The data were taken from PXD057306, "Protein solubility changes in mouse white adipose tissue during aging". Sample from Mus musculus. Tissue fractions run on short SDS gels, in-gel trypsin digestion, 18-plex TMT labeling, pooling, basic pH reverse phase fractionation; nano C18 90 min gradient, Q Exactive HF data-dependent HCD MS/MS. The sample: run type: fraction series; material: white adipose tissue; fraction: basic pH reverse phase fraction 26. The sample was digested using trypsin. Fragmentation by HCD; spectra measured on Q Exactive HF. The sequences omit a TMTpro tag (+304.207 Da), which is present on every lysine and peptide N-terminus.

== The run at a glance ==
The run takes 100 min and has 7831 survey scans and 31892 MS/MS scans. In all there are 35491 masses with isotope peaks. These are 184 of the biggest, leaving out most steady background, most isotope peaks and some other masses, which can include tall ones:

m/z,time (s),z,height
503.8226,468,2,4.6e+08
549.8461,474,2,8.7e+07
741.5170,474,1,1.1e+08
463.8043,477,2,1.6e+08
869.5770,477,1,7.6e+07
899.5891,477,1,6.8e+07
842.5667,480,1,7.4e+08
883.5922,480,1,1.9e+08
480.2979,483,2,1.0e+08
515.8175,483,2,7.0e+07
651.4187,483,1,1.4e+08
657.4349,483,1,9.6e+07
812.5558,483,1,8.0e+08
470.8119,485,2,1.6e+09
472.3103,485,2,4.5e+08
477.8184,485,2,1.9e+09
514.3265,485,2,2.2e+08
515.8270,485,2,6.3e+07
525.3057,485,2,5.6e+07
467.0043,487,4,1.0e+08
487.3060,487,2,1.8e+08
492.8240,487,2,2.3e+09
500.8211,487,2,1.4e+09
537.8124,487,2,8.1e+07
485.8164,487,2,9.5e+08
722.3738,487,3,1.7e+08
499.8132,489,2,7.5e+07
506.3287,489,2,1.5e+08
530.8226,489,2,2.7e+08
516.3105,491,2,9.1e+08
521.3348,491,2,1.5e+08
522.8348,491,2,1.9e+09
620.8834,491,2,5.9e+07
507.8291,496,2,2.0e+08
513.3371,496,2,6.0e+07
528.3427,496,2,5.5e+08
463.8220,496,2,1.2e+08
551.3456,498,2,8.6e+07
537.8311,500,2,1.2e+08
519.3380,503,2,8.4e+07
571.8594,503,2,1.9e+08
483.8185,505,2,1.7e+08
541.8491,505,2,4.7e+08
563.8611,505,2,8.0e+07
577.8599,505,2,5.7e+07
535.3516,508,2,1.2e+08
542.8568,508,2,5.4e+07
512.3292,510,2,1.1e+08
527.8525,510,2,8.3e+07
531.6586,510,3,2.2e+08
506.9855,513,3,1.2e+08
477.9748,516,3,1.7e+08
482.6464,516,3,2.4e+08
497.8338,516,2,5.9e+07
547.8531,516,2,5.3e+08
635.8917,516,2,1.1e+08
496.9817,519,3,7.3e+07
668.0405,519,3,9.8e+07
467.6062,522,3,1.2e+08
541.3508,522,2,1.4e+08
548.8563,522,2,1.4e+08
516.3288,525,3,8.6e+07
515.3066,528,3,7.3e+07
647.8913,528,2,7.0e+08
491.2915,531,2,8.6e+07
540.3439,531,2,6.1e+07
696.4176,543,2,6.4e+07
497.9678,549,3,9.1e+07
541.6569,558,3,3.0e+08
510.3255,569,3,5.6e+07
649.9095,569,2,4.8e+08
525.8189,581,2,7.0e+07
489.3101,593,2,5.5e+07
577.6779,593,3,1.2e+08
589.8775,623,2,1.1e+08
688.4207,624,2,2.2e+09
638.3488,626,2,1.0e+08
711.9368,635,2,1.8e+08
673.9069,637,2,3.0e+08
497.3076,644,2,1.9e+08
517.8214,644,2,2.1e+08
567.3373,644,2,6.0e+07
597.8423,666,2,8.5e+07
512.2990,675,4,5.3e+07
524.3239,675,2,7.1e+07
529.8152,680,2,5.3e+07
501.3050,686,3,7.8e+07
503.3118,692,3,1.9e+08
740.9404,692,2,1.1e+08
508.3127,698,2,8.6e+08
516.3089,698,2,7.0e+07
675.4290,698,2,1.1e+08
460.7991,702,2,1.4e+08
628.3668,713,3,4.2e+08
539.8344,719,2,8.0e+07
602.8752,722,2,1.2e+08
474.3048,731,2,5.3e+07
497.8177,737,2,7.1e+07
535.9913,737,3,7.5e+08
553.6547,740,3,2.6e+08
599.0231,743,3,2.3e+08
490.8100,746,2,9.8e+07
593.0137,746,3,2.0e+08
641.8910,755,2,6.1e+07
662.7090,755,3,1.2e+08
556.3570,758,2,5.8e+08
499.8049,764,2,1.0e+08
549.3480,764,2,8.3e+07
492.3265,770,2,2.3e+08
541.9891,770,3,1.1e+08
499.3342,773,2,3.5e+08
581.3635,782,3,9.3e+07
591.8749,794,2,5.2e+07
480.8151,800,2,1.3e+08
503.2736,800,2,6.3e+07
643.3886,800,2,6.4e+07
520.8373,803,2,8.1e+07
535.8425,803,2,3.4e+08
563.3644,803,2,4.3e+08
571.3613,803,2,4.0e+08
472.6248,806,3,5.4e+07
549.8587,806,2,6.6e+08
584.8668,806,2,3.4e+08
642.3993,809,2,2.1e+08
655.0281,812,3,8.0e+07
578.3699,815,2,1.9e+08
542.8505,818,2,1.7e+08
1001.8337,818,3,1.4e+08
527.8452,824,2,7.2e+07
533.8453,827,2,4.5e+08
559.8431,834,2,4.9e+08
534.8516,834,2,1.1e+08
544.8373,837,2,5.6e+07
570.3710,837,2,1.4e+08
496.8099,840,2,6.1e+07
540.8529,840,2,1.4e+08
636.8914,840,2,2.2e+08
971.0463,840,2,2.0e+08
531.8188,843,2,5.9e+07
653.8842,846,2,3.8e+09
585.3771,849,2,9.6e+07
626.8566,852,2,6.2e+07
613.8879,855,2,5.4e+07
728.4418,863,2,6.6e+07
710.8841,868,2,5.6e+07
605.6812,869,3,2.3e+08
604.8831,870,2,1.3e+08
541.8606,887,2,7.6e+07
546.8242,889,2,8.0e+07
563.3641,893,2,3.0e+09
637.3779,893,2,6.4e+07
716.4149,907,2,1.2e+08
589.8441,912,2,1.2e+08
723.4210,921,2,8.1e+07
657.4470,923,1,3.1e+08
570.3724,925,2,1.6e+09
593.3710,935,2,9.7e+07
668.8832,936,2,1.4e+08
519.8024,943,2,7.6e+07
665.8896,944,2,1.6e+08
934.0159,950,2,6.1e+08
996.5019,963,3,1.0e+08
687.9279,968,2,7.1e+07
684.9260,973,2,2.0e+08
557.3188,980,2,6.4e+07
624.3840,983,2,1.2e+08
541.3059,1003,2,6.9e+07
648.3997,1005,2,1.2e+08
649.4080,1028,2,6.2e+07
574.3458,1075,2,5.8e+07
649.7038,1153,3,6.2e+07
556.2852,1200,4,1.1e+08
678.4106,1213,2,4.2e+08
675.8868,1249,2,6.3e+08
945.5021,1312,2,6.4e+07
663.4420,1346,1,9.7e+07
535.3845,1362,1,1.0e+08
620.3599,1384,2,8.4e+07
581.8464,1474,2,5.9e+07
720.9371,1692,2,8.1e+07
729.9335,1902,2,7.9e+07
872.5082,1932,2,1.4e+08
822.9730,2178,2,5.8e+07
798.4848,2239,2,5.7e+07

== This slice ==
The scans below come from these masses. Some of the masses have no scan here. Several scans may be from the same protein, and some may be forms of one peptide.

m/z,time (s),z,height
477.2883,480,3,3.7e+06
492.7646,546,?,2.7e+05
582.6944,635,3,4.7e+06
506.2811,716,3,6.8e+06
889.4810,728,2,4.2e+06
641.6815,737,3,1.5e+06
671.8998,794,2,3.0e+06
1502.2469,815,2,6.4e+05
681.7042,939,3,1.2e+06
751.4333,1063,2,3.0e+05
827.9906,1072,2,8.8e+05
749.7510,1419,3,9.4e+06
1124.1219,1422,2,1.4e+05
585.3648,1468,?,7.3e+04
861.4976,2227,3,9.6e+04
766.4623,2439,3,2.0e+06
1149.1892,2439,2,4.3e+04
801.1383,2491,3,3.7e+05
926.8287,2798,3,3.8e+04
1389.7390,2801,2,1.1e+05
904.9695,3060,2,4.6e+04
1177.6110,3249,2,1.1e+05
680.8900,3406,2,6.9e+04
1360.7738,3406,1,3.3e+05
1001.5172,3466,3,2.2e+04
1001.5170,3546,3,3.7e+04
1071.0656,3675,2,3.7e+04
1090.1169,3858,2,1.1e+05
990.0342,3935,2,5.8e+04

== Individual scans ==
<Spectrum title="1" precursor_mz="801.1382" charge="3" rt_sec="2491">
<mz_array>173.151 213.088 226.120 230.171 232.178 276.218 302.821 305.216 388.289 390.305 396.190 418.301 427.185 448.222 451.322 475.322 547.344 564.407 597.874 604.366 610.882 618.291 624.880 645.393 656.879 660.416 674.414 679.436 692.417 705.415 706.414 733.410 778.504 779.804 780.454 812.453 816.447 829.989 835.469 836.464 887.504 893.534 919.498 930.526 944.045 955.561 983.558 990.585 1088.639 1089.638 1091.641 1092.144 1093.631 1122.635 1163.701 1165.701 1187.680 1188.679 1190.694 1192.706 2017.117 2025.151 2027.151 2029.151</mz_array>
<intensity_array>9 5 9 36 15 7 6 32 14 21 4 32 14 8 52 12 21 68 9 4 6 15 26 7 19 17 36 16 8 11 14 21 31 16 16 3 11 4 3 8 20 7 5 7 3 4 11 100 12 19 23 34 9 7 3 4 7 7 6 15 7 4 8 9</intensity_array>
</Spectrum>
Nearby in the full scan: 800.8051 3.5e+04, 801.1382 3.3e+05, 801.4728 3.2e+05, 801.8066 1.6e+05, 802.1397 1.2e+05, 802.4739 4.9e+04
Labelled peaks:
451.322	y1
564.407	y2
679.436	y3
778.504	y4
893.534	y5
990.585	y6
418.301	b1
547.344	b2
604.366	b3
733.410	b4
656.879	b6^2
706.414	b7^2
812.453	b9^2
919.498	b11^2
983.558	y12-H2O^2
816.447	b5-CH4SO
390.305	a1
705.415	a4
779.804	p-CH4SO^3
213.088	internal PD
427.185	internal PDVD
305.216	intact tag
Peptide: IEGEM(+15.99)KVPDVDIK, probability 0.99
Protein: AHNAK nucleoprotein (Ahnak, E9Q616)

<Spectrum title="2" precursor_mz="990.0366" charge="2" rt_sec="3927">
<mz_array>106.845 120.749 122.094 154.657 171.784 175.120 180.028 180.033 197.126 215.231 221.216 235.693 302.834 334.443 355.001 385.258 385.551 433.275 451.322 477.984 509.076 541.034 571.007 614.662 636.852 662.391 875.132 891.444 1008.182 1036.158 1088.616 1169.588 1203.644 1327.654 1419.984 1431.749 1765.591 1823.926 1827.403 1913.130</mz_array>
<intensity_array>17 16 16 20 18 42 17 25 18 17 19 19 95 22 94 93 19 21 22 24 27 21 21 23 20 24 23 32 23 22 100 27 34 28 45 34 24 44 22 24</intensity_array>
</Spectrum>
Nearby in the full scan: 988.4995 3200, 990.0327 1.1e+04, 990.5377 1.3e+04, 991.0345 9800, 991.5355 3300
Labelled peaks:
175.120	y1
385.258	y3
1088.616	y9
1203.644	y10
1431.749	y12
433.275	b1
891.444	b5
Peptide: QDLDDNFISLEPLR, probability 0.90
Protein: Antiviral innate immune response effector IFIT1 (Ifit1, Q64282)

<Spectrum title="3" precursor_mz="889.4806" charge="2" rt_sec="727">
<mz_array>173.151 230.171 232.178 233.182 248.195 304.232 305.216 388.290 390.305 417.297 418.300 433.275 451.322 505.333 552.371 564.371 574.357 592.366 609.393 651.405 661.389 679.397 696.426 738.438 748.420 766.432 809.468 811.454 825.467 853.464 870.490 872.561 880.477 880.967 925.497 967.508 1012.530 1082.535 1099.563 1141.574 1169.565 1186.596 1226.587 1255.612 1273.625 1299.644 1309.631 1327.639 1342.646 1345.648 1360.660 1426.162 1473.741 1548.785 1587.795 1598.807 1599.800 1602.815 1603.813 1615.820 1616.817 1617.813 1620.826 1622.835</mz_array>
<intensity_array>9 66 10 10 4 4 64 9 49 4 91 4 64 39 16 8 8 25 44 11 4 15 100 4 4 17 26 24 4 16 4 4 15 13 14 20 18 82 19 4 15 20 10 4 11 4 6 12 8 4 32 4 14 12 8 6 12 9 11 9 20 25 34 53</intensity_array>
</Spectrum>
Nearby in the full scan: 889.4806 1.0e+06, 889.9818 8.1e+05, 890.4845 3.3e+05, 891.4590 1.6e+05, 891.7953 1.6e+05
Labelled peaks:
451.322	y1
552.371	y2
609.393	y3
696.426	y4
811.454	y5
925.497	y6
1012.530	y7
1099.563	y8
1186.596	y9
1273.625	y10
1360.660	y11
418.300	b1
505.333	b2
592.366	b3
679.397	b4
766.432	b5
853.464	b6
967.508	b7
1082.535	b8
1169.565	b9
1226.587	b10
1327.639	b11
1255.612	y10-H2O
1342.646	y11-H2O
574.357	b3-H2O
661.389	b4-H2O
748.420	b5-H2O
1309.631	b11-H2O
390.305	a1
564.371	a3
651.405	a4
738.438	a5
825.467	a6
1141.574	a9
1299.644	a11
880.477	p-H2O^2
880.967	p-NH3^2
305.216	intact tag
Peptide: LSSSSSNDSGTK, probability 0.99
Protein: AHNAK nucleoprotein (Ahnak, E9Q616)

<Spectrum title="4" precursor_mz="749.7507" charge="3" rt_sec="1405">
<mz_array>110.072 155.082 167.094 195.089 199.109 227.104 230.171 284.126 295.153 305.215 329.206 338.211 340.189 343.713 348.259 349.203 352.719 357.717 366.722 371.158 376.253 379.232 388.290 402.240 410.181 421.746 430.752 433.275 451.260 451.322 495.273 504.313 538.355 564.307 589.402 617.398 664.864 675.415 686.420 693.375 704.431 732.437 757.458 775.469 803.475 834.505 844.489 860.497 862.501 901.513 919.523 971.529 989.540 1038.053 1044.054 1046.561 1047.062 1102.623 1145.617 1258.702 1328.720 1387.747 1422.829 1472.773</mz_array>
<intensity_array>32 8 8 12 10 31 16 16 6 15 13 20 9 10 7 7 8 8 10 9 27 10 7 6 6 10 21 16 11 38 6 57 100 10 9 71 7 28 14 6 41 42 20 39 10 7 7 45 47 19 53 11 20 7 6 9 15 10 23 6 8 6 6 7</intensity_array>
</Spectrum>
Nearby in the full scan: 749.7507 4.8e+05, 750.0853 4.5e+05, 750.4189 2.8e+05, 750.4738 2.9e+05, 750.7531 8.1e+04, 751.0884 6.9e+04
Labelled peaks:
451.322	y1
538.355	y2
675.415	y3
338.211	y3^2
732.437	y4
366.722	y4^2
803.475	y5
402.240	y5^2
860.497	y6
430.752	y6^2
989.540	y7
495.273	y7^2
1102.623	y8
1328.720	y10
664.864	y10^2
693.375	y11^2
1472.773	y12
376.253	b1
433.275	b2
504.313	b3
617.398	b4
704.431	b5
775.469	b6
862.501	b7
919.523	b8
1145.617	b10
1258.702	b11
1387.747	b12
329.206	y3-H2O^2
357.717	y4-H2O^2
421.746	y6-H2O^2
971.529	y7-H2O
686.420	b5-H2O
757.458	b6-H2O
844.489	b7-H2O
901.513	b8-H2O
348.259	a1
589.402	a4
834.505	a7
155.082	internal GP
167.094	internal GH-CO
195.089	internal GH
199.109	internal PE-CO
227.104	internal PE
284.126	internal GPE
340.189	internal PEL
371.158	internal SGPE
110.072	imm. H
305.215	intact tag
Peptide: AGAISASGPELEGAGHSK, probability 0.99
Protein: AHNAK nucleoprotein (Ahnak, E9Q616)

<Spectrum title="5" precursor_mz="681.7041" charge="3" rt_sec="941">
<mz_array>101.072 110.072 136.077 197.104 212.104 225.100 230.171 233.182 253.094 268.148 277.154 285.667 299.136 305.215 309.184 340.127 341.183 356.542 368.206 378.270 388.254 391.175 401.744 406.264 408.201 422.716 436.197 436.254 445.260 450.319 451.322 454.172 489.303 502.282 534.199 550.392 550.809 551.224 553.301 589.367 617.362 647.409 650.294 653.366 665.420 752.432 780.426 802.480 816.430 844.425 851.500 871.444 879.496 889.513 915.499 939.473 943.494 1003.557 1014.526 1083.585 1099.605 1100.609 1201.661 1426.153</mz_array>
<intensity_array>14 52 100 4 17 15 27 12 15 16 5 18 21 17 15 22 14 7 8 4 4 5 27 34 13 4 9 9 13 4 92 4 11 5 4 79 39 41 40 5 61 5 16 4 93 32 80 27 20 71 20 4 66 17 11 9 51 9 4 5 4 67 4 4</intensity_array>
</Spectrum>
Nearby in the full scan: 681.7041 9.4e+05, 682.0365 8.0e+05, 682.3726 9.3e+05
Labelled peaks:
451.322	y1
550.392	y2
665.420	y3
802.480	y4
401.744	y4^2
889.513	y5
445.260	y5^2
1003.557	y6
502.282	y6^2
1100.609	y7
550.809	y7^2
406.264	b1
553.301	b2
844.425	b4
943.494	b5
647.409	y3-H2O
436.254	y5-H2O^2
1083.585	y7-NH3
489.303	b2-CH4SO
617.362	b3-CH4SO
780.426	b4-CH4SO
879.496	b5-CH4SO
378.270	a1
653.366	a3
816.430	a4
915.499	a5
197.104	internal SH-CO
212.104	internal PN
225.100	internal SH
253.094	internal HD
299.136	internal PNS
340.127	internal SHD
436.197	internal PNSH
454.172	internal NSHD
551.224	internal PNSHD
650.294	internal PNSHDV
101.072	imm. Q
110.072	imm. H
136.077	imm. Y
305.215	intact tag
Peptide: TM(+15.99)QYVPNSHDVK, probability 0.99
Protein: C4b-binding protein (C4bpa, P08607)

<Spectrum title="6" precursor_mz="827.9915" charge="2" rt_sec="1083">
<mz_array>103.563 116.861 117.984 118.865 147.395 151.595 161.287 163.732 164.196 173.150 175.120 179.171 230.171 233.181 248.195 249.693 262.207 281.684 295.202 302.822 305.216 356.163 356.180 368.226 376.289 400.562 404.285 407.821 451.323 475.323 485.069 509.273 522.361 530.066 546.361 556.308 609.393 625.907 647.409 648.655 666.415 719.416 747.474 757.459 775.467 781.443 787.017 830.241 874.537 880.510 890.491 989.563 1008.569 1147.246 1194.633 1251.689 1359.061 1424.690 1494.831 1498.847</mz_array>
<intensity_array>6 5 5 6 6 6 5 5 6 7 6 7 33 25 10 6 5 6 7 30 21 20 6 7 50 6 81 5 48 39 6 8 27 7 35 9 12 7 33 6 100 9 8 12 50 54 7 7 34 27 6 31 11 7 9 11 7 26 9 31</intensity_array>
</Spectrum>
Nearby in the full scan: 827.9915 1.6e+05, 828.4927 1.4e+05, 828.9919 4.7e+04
Labelled peaks:
451.323	y1
522.361	y2
609.393	y3
666.415	y4
781.443	y5
880.510	y6
1008.569	y7
1251.689	y10
404.285	b1
475.323	b2
546.361	b3
647.409	b4
775.467	b5
874.537	b6
989.563	b7
757.459	b5-H2O
376.289	a1
747.474	a5
305.216	intact tag
Peptide: VAATQVDGSAK, probability 0.99
Protein: Epididymal-specific lipocalin-5 (Lcn5, A2AJB7)

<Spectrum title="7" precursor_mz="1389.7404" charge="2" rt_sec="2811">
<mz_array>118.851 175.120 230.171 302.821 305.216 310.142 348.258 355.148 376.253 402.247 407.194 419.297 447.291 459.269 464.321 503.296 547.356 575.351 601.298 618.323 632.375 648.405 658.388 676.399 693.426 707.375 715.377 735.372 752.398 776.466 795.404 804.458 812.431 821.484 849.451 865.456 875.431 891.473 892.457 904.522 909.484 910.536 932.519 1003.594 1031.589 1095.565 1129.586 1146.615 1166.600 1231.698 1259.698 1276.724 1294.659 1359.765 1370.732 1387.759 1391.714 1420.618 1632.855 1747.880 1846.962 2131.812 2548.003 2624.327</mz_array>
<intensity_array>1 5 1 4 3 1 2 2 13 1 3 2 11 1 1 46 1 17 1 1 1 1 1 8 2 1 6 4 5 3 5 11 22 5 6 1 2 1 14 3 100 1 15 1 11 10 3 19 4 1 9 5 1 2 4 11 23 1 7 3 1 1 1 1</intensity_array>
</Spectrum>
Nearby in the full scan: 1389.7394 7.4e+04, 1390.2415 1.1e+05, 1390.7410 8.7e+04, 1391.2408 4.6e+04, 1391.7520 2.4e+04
Labelled peaks:
175.120	y1
402.247	y3
503.296	y4
618.323	y5
715.377	y6
812.431	y7
909.484	y8
1095.565	y9
1166.600	y10
1294.659	y11
1391.714	y12
1632.855	y14
1747.880	y15
1846.962	y16
376.253	b1
447.291	b2
575.351	b3
676.399	b4
804.458	b5
932.519	b6
1031.589	b7
1146.615	b8
1259.698	b9
1387.759	b10
601.298	y5-NH3
795.404	y7-NH3
891.473	y8-H2O
892.457	y8-NH3
658.388	b4-H2O
1129.586	b8-NH3
1370.732	b10-NH3
348.258	a1
419.297	a2
547.356	a3
648.405	a4
776.466	a5
904.522	a6
1003.594	a7
1231.698	a9
1359.765	a10
310.142	internal PPD
407.194	internal PPPD
305.216	intact tag
Peptide: AAQTQQVDLQPQAWPPPDTQVR, probability 0.99
Protein: KN motif and ankyrin repeat domain-containing protein 2 (Kank2, Q8BX02)

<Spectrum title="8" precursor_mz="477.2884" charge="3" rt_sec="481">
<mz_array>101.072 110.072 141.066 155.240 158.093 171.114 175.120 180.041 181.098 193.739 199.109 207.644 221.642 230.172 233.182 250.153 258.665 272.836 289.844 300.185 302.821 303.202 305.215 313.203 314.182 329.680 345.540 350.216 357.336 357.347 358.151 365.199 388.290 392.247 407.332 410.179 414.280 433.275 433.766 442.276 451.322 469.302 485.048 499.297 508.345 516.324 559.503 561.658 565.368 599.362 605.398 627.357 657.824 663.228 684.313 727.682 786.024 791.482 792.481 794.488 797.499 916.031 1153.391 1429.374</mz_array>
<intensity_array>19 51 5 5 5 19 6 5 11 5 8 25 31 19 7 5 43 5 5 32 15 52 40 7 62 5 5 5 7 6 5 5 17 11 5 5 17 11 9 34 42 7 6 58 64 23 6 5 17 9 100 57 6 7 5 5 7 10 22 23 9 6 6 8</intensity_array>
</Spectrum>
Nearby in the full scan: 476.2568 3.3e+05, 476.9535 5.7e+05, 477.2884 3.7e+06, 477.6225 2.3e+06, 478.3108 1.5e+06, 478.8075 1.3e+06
Labelled peaks:
451.322	y1
508.345	y2
605.398	y3
303.202	y3^2
442.276	b1
221.642	b1^2
499.297	b2
250.153	b2^2
627.357	b3
314.182	b3^2
414.280	a1
599.362	a3
171.114	internal PT-CO
181.098	internal PT-H2O
199.109	internal PT
101.072	imm. Q
110.072	imm. H
305.215	intact tag
Peptide: HGQPTPGK, probability 0.95
Protein: WASH complex subunit 2 (Washc2, Q6PGL7)

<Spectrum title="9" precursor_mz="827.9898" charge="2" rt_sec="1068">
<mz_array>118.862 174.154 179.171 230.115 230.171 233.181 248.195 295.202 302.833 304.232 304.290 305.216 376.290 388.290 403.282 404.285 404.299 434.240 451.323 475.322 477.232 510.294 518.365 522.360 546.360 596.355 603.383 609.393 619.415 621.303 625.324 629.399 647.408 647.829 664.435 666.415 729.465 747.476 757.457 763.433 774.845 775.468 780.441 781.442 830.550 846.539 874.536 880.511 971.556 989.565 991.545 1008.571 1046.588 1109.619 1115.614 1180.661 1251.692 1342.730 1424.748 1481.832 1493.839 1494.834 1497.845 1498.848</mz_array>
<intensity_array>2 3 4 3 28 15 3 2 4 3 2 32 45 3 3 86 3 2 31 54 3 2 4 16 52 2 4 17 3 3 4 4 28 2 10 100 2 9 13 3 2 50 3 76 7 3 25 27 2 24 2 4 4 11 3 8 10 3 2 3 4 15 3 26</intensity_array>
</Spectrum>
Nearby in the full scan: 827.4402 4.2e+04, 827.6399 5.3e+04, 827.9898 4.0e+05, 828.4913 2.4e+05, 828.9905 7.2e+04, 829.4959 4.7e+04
Same precursor as scan 6 and at about the same time. Recurring here: scan 6's y1, y2, y3, y4, y5, y6, y7 and y10.
Labelled peaks:
451.323	y1
522.360	y2
609.393	y3
666.415	y4
781.442	y5
880.511	y6
1008.571	y7
1109.619	y8
1180.661	y9
1251.692	y10
404.285	b1
475.322	b2
546.360	b3
647.408	b4
775.468	b5
874.536	b6
989.565	b7
1046.588	b8
763.433	y5-H2O
991.545	y7-NH3
629.399	b4-H2O
757.457	b5-H2O
971.556	b7-H2O
1115.614	b9-H2O
376.290	a1
518.365	a3
619.415	a4
747.476	a5
846.539	a6
230.115	internal TQ
305.216	intact tag
Peptide: VAATQVDGSAK, probability 0.99
Protein: Epididymal-specific lipocalin-5 (Lcn5, A2AJB7)

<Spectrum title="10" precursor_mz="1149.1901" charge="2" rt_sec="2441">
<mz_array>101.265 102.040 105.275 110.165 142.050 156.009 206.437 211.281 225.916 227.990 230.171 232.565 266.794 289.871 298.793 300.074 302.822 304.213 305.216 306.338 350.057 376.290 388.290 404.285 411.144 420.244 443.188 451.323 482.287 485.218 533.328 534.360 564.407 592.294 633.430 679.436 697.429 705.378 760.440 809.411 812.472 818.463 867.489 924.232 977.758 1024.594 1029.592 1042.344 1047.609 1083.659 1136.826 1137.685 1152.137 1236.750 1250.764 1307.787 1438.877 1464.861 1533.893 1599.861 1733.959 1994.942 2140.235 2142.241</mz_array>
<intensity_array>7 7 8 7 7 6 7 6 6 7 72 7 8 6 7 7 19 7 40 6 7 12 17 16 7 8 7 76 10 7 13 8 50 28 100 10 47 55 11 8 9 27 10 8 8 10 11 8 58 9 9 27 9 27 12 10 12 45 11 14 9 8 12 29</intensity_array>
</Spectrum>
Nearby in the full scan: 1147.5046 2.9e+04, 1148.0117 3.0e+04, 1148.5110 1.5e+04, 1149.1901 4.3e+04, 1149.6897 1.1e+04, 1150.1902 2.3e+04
Labelled peaks:
451.323	y1
564.407	y2
679.436	y3
1047.609	y7
404.285	b1
533.328	b2
705.378	b4
818.463	b5
1250.764	b6
1307.787	b7
760.440	b9^2
1733.959	b11
867.489	b11^2
1029.592	y7-H2O
376.290	a1
305.216	intact tag
Peptide: VEGDLKGPDVDIK, probability 0.99
Protein: AHNAK nucleoprotein (Ahnak, E9Q616)

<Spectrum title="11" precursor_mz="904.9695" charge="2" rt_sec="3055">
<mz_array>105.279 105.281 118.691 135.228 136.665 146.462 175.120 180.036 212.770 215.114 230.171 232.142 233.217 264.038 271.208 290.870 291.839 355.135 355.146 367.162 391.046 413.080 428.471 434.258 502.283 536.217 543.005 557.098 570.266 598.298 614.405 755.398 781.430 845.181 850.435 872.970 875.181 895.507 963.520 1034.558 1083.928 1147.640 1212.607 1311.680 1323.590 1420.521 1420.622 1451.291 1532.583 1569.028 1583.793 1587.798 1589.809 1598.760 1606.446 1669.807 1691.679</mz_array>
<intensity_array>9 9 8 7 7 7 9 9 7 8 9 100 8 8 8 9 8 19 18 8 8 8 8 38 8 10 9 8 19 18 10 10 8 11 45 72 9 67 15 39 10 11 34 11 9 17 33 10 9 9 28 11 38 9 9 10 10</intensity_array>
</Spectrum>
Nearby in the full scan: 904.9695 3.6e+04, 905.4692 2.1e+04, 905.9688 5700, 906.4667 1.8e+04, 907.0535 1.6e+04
Labelled peaks:
175.120	y1
232.142	y2
434.258	b1
850.435	b5
963.520	b6
1034.558	b7
1147.640	b8
215.114	y2-NH3
598.298	y6-CH4SO
895.507	y9-CH4SO
1212.607	y12-CH4SO
1311.680	y13-CH4SO
872.970	p-CH4SO^2
Peptide: EVMADLALPM(+15.99)ADGR, probability 0.99
Protein: Prostacyclin synthase (Ptgis, O35074)

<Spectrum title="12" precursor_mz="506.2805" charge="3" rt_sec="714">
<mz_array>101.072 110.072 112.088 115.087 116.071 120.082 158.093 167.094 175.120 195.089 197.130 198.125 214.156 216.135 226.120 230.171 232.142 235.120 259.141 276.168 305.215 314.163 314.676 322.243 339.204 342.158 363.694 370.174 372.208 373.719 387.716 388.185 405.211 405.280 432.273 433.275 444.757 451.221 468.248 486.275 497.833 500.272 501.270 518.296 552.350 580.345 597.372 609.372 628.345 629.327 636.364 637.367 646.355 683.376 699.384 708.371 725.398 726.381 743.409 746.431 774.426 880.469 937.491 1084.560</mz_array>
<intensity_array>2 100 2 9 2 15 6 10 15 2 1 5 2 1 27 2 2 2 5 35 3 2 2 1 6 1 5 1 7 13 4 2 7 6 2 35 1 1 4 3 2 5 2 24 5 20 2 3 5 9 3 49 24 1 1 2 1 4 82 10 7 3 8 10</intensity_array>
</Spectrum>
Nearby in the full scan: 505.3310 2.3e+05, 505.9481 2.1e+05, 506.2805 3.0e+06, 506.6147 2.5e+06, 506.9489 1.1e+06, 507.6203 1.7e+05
Labelled peaks:
175.120	y1
276.168	y2
405.211	y3
518.296	y4
646.355	y5
743.409	y6
372.208	y6^2
880.469	y7
937.491	y8
1084.560	y9
433.275	b1
580.345	b2
637.367	b3
774.426	b4
387.716	b4^2
500.272	b6^2
158.093	y1-NH3
259.141	y2-NH3
388.185	y3-NH3
501.270	y4-NH3
628.345	y5-H2O
629.327	y5-NH3
314.676	y5-H2O^2
725.398	y6-H2O
726.381	y6-NH3
363.694	y6-NH3^2
405.280	a1
552.350	a2
609.372	a3
746.431	a4
167.094	internal GH-CO
195.089	internal GH
198.125	internal PQ-CO
226.120	internal PQ
235.120	internal HP
339.204	internal PQI
342.158	internal FGH
468.248	internal PQIE
101.072	imm. Q
110.072	imm. H
112.088	imm. R-NH3
120.082	imm. F
305.215	intact tag
Peptide: QFGHPQIETR, probability 0.99
Protein: Spectrin beta chain, erythrocytic (Sptb, P15508)

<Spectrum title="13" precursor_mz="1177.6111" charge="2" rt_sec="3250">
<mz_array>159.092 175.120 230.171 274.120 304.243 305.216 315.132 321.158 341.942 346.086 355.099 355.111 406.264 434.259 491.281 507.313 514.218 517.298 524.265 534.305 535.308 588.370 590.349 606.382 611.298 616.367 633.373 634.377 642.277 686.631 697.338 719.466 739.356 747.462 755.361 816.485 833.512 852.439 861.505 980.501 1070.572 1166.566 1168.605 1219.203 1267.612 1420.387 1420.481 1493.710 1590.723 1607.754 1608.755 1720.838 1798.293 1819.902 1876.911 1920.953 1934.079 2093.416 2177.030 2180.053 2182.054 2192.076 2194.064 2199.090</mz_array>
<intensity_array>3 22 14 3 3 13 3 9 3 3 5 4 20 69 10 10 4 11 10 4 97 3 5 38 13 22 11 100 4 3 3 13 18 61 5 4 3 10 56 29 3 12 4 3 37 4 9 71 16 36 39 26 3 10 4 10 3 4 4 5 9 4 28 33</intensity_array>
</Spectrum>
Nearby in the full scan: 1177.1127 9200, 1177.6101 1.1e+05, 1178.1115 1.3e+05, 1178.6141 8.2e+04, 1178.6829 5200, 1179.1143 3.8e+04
Labelled peaks:
175.120	y1
524.265	y3
611.298	y4
739.356	y5
852.439	y6
980.501	y7
1166.566	y9
1267.612	y10
1493.710	y12
1607.754	y13
1720.838	y14
1819.902	y15
1920.953	y16
434.259	b1
535.308	b2
634.377	b3
747.462	b4
861.505	b5
321.158	y2-NH3
1590.723	y13-NH3
517.298	b2-H2O
616.367	b3-H2O
1070.572	b7-NH3
406.264	a1
507.313	a2
606.382	a3
719.466	a4
833.512	a5
1168.605	p-H2O^2
274.120	internal SW
315.132	internal GEQ
514.218	internal PETGE
642.277	internal PETGEQ
159.092	imm. W
305.216	intact tag
1608.755	y13+i
Peptide: ETVINPETGEQIQSWYR, probability 0.99
Protein: Dipeptidyl peptidase 3 (Dpp3, Q99KK7)

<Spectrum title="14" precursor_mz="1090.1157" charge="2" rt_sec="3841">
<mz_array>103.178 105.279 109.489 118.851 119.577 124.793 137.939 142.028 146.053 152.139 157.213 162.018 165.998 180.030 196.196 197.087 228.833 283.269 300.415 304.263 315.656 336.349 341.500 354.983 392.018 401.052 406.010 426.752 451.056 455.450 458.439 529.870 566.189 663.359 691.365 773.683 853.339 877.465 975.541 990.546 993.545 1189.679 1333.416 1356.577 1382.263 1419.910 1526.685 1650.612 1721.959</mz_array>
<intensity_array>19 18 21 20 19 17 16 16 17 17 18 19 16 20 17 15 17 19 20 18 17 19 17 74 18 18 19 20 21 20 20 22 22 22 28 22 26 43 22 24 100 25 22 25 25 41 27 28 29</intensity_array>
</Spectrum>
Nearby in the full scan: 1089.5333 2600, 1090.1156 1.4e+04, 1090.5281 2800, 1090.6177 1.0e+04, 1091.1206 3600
Labelled peaks:
1189.679	y8
691.365	b4
877.465	b6
990.546	b7
663.359	a4
Peptide: GDVDVSIPNIEGDLK, probability 0.60; anything else, probability 0.40
Protein: AHNAK nucleoprotein (Ahnak, E9Q616), if the peptide is right

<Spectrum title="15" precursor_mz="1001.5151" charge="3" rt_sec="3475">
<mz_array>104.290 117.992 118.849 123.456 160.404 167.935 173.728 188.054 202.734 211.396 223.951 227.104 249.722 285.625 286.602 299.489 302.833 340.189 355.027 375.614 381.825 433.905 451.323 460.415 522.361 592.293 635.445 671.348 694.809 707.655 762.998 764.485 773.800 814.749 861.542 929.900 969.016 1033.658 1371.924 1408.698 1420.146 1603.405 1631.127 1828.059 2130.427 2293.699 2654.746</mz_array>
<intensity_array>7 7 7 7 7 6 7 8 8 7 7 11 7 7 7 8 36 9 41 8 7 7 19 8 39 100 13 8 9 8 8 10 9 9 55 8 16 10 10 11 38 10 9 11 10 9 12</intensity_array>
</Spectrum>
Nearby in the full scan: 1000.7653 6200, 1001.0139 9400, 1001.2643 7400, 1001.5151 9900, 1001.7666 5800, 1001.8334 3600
Labelled peaks:
451.323	y1
522.361	y2
635.445	y3
764.485	y4
861.542	y5
340.189	internal PEL
Peptide: M(+15.99)QVPTAEEM(+15.99)SSLTPESSPELAK, probability 0.60; anything else, probability 0.40
Protein: Serine/threonine-protein kinase BRSK1 (Brsk1, Q5RJI5), if the peptide is right

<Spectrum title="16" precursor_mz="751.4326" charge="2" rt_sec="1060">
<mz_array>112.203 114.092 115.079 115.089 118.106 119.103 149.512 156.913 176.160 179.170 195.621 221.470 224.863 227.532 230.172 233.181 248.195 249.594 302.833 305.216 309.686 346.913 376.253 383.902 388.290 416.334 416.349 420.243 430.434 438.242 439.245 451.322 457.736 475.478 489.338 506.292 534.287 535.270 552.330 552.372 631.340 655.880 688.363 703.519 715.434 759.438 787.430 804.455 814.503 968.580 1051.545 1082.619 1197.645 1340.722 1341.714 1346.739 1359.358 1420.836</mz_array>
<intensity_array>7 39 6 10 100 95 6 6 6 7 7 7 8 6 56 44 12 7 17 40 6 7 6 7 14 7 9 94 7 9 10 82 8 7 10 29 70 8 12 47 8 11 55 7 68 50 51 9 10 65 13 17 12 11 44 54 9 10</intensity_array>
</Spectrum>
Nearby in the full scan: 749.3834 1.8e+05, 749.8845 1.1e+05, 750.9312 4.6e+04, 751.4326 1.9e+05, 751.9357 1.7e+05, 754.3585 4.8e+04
Labelled peaks:
451.322	y1
552.372	y2
715.434	y3
814.503	y4
968.580	y6
1082.619	y7
420.243	b1
534.287	b2
631.340	b3
688.363	b4
787.430	b5
1051.545	b7
506.292	a2
759.438	a5
305.216	intact tag
Peptide: DNPGVYTK, probability 0.99
Protein: Trypsin-4 (Try4, Q9R0T7) (or a close relative)

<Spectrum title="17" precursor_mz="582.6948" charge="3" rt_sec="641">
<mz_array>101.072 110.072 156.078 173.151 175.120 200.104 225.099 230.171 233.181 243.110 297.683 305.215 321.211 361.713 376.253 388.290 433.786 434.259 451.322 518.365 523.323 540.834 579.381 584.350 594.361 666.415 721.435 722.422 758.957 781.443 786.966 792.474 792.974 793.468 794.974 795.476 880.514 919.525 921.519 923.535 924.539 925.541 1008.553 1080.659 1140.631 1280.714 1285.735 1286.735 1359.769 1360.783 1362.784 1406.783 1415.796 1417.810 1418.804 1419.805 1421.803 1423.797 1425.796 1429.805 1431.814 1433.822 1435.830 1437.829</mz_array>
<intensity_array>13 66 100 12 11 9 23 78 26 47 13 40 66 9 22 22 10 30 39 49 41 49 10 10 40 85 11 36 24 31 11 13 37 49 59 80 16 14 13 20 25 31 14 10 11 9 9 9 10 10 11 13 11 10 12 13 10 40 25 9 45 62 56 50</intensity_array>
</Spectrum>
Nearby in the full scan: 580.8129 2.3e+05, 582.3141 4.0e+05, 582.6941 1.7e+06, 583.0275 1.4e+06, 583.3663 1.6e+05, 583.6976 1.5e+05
Labelled peaks:
451.322	y1
579.381	y2
666.415	y3
781.443	y4
880.514	y5
434.259	b1
433.786	b2^2
1080.659	b4
540.834	b4^2
584.350	b5^2
101.072	imm. Q
305.215	intact tag
Peptide: EKVDSQK, probability 0.99
Protein: Leucine-rich PPR motif-containing protein, mitochondrial (Lrpprc, Q6PB66)

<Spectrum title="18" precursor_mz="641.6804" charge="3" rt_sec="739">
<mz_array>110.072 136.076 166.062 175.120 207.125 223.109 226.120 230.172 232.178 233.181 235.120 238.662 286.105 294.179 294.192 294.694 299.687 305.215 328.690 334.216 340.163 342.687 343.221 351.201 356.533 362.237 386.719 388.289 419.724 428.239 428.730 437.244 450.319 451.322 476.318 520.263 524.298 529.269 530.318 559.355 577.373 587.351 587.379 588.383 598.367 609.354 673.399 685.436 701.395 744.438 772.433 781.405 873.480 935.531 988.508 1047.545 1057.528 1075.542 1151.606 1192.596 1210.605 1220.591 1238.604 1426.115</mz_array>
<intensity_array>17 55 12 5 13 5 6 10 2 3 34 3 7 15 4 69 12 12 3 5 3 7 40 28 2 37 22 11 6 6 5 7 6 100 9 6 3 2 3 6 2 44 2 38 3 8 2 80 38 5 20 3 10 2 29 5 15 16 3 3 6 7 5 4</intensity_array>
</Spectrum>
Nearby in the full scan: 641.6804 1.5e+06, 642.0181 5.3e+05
Labelled peaks:
451.322	y1
588.383	y2
294.694	y2^2
685.436	y3
343.221	y3^2
935.531	y5
1151.606	y7
781.405	y11^2
362.237	b1
587.351	b3
701.395	b4
772.433	b5
873.480	b6
988.508	b7
1075.542	b8
1238.604	b9
1057.528	b8-H2O
1220.591	b9-H2O
559.355	a3
673.399	a4
744.438	a5
1047.545	a8
1210.605	a9
207.125	internal PH-CO
226.120	internal PQ
235.120	internal PH
340.163	internal PQN
110.072	imm. H
136.076	imm. Y
305.215	intact tag
Peptide: GPQNATDSYPHK, probability 0.90
Protein: Pleiotropic regulator 1 (Plrg1, Q922V4)

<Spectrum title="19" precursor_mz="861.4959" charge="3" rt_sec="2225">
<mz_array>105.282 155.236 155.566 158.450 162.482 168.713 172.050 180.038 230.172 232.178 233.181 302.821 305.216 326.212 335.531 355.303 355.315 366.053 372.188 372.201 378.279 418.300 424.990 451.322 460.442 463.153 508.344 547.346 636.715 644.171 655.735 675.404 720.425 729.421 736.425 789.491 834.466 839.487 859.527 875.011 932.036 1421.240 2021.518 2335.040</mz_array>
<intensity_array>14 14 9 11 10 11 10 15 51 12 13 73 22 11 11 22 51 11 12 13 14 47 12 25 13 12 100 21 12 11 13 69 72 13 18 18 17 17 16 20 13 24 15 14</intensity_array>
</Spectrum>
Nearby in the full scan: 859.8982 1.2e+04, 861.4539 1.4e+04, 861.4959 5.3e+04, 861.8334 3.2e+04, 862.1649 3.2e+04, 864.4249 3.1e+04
Labelled peaks:
451.322	y1
508.344	y2
720.425	y4
834.466	y5
418.300	b1
547.346	b2
675.404	b3
859.527	b5
839.487	b9^2
875.011	b10^2
932.036	b11^2
305.216	intact tag
Peptide: LEQIAEEQKANPDGK, probability 0.99
Protein: RNA-binding protein Raly (Raly, Q64012)

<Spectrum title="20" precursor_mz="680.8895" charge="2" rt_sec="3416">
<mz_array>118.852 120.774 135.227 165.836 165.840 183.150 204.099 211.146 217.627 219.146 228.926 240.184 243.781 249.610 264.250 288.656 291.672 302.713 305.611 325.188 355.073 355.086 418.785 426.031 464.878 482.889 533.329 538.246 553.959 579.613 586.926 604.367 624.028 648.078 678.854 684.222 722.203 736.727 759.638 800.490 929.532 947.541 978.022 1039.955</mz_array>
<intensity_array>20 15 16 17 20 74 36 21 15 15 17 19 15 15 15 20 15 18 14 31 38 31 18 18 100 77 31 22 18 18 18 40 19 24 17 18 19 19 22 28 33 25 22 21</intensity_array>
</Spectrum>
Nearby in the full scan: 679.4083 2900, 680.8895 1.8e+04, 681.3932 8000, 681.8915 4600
Labelled peaks:
204.099	y2
533.329	b2
604.367	b3
947.541	b6
800.490	b5-H2O
929.532	b6-H2O
Peptide: VEALTEPLNA, probability 0.90
Protein: CKLF-like MARVEL transmembrane domain-containing protein 6 (Cmtm6, Q9CZ69)

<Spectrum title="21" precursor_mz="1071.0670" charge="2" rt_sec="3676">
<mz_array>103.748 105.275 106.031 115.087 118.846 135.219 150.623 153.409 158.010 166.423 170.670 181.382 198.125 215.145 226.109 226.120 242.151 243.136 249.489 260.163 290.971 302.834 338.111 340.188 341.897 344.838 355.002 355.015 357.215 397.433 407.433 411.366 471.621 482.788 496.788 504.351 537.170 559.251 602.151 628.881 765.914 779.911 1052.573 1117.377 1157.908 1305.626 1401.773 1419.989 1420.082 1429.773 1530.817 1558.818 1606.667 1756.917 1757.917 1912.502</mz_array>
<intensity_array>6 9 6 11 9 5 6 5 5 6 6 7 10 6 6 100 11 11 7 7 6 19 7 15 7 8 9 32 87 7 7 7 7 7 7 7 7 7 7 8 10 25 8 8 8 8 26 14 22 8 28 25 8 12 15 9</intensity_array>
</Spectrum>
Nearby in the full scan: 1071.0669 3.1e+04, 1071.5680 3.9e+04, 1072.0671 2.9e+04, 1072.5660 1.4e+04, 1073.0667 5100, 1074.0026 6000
Labelled peaks:
260.163	y2
357.215	y3
1052.573	b6
1429.773	b9
1558.818	b10
779.911	b10^2
242.151	y2-H2O
243.136	y2-NH3
340.188	y3-NH3
1401.773	a9
1530.817	a10
Peptide: SFLREDTLYEPEPQI, probability 0.90
Protein: Inositol polyphosphate 5-phosphatase K (Inpp5k, Q8C5L6)

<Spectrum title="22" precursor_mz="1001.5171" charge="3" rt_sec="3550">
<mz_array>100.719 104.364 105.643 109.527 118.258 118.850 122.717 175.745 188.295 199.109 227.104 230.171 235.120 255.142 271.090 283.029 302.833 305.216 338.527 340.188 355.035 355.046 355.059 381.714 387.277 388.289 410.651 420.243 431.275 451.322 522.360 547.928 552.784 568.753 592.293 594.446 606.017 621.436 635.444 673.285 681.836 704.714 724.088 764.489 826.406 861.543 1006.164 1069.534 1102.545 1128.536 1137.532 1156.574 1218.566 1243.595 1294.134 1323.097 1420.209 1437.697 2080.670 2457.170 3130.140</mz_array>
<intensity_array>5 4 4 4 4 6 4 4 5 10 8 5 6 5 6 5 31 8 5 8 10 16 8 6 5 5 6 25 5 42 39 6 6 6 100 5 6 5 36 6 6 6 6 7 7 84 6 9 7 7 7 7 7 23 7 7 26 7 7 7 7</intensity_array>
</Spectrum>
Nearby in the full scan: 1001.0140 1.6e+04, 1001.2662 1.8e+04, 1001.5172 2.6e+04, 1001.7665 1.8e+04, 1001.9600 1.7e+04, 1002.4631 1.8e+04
Labelled peaks:
451.322	y1
522.360	y2
635.444	y3
764.489	y4
861.543	y5
431.275	y5^2
340.188	internal PEL
305.216	intact tag
Peptide: M(+15.99)QVPTAEEM(+15.99)SSLTPESSPELAK, probability 0.60; anything else, probability 0.40
Protein: Serine/threonine-protein kinase BRSK1 (Brsk1, Q5RJI5), if the peptide is right

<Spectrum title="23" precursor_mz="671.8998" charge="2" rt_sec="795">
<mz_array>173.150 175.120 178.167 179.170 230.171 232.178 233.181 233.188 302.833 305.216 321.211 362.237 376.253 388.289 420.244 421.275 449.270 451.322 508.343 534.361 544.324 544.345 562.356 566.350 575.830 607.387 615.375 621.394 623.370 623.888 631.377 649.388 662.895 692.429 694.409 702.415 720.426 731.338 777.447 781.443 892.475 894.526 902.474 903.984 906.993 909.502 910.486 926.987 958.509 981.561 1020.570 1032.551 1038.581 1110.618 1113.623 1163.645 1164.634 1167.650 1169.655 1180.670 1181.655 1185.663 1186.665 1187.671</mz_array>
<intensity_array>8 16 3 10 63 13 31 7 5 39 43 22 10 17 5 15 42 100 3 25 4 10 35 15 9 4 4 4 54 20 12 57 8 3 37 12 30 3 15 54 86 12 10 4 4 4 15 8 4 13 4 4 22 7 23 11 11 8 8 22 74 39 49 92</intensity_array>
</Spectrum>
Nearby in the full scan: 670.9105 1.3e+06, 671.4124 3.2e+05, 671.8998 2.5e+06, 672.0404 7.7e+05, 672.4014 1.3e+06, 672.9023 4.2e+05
Labelled peaks:
451.322	y1
566.350	y2
623.370	y3
694.409	y4
781.443	y5
894.526	y6
981.561	y7
362.237	b1
449.270	b2
562.356	b3
649.388	b4
720.426	b5
777.447	b6
892.475	b7
544.345	b3-H2O
631.377	b4-H2O
702.415	b5-H2O
421.275	a2
534.361	a3
621.394	a4
692.429	a5
662.895	p-H2O^2
305.216	intact tag
Peptide: GSLSAGDK, probability 0.99
Protein: Prostacyclin synthase (Ptgis, O35074)

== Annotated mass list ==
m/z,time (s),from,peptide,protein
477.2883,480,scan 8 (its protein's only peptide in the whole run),HGQPTPGK,Washc2 (rests on one peptide)
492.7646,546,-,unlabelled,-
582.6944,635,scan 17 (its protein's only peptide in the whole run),EKVDSQK,Lrpprc (rests on one peptide)
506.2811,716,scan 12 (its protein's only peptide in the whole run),QFGHPQIETR,Sptb (rests on one peptide)
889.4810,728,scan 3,LSSSSSNDSGTK,Ahnak
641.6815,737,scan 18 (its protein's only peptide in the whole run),GPQNATDSYPHK,Plrg1 (rests on one peptide)
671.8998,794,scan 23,GSLSAGDK,Ptgis
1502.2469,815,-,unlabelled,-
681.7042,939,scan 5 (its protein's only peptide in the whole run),TM(+15.99)QYVPNSHDVK,C4bpa (rests on one peptide)
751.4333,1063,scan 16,DNPGVYTK,Try4 (or a close relative)
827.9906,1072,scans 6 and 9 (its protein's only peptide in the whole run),VAATQVDGSAK,Lcn5 (rests on one peptide)
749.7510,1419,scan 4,AGAISASGPELEGAGHSK,Ahnak
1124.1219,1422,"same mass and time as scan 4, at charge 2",AGAISASGPELEGAGHSK,Ahnak
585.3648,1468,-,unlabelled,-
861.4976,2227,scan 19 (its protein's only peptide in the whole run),LEQIAEEQKANPDGK,Raly (rests on one peptide)
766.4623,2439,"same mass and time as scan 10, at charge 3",VEGDLKGPDVDIK,Ahnak
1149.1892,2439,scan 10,VEGDLKGPDVDIK,Ahnak
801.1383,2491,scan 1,IEGEM(+15.99)KVPDVDIK,Ahnak
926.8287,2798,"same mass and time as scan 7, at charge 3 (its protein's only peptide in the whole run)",AAQTQQVDLQPQAWPPPDTQVR,Kank2 (rests on one peptide)
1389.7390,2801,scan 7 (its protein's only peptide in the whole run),AAQTQQVDLQPQAWPPPDTQVR,Kank2 (rests on one peptide)
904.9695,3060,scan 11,EVMADLALPM(+15.99)ADGR,Ptgis
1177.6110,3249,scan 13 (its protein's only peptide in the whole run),ETVINPETGEQIQSWYR,Dpp3 (rests on one peptide)
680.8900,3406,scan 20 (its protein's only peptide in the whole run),VEALTEPLNA,Cmtm6 (rests on one peptide)
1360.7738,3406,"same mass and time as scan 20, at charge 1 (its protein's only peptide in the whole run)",VEALTEPLNA,Cmtm6 (rests on one peptide)
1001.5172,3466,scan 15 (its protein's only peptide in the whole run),M(+15.99)QVPTAEEM(+15.99)SSLTPESSPELAK (uncertain),"Brsk1, if the peptide is right (rests on one peptide)"
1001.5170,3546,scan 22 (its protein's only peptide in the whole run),M(+15.99)QVPTAEEM(+15.99)SSLTPESSPELAK (uncertain),"Brsk1, if the peptide is right (rests on one peptide)"
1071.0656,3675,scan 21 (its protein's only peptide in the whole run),SFLREDTLYEPEPQI,Inpp5k (rests on one peptide)
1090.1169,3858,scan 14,GDVDVSIPNIEGDLK (uncertain),"Ahnak, if the peptide is right"
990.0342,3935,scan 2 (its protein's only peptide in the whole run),QDLDDNFISLEPLR,Ifit1 (rests on one peptide)

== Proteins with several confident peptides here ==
- Scans 1, 3, 4 and 10: 4 peptides of AHNAK nucleoprotein (Ahnak, E9Q616). These scans cover residues 228-245, 1219-1231, 2716-2728 and 5628-5639 of its 5656 residues. Scan 14 may belong here too.
- Scans 11 and 23: 2 peptides of Prostacyclin synthase (Ptgis, O35074). These scans cover residues 221-228 and 361-374 of its 501 residues.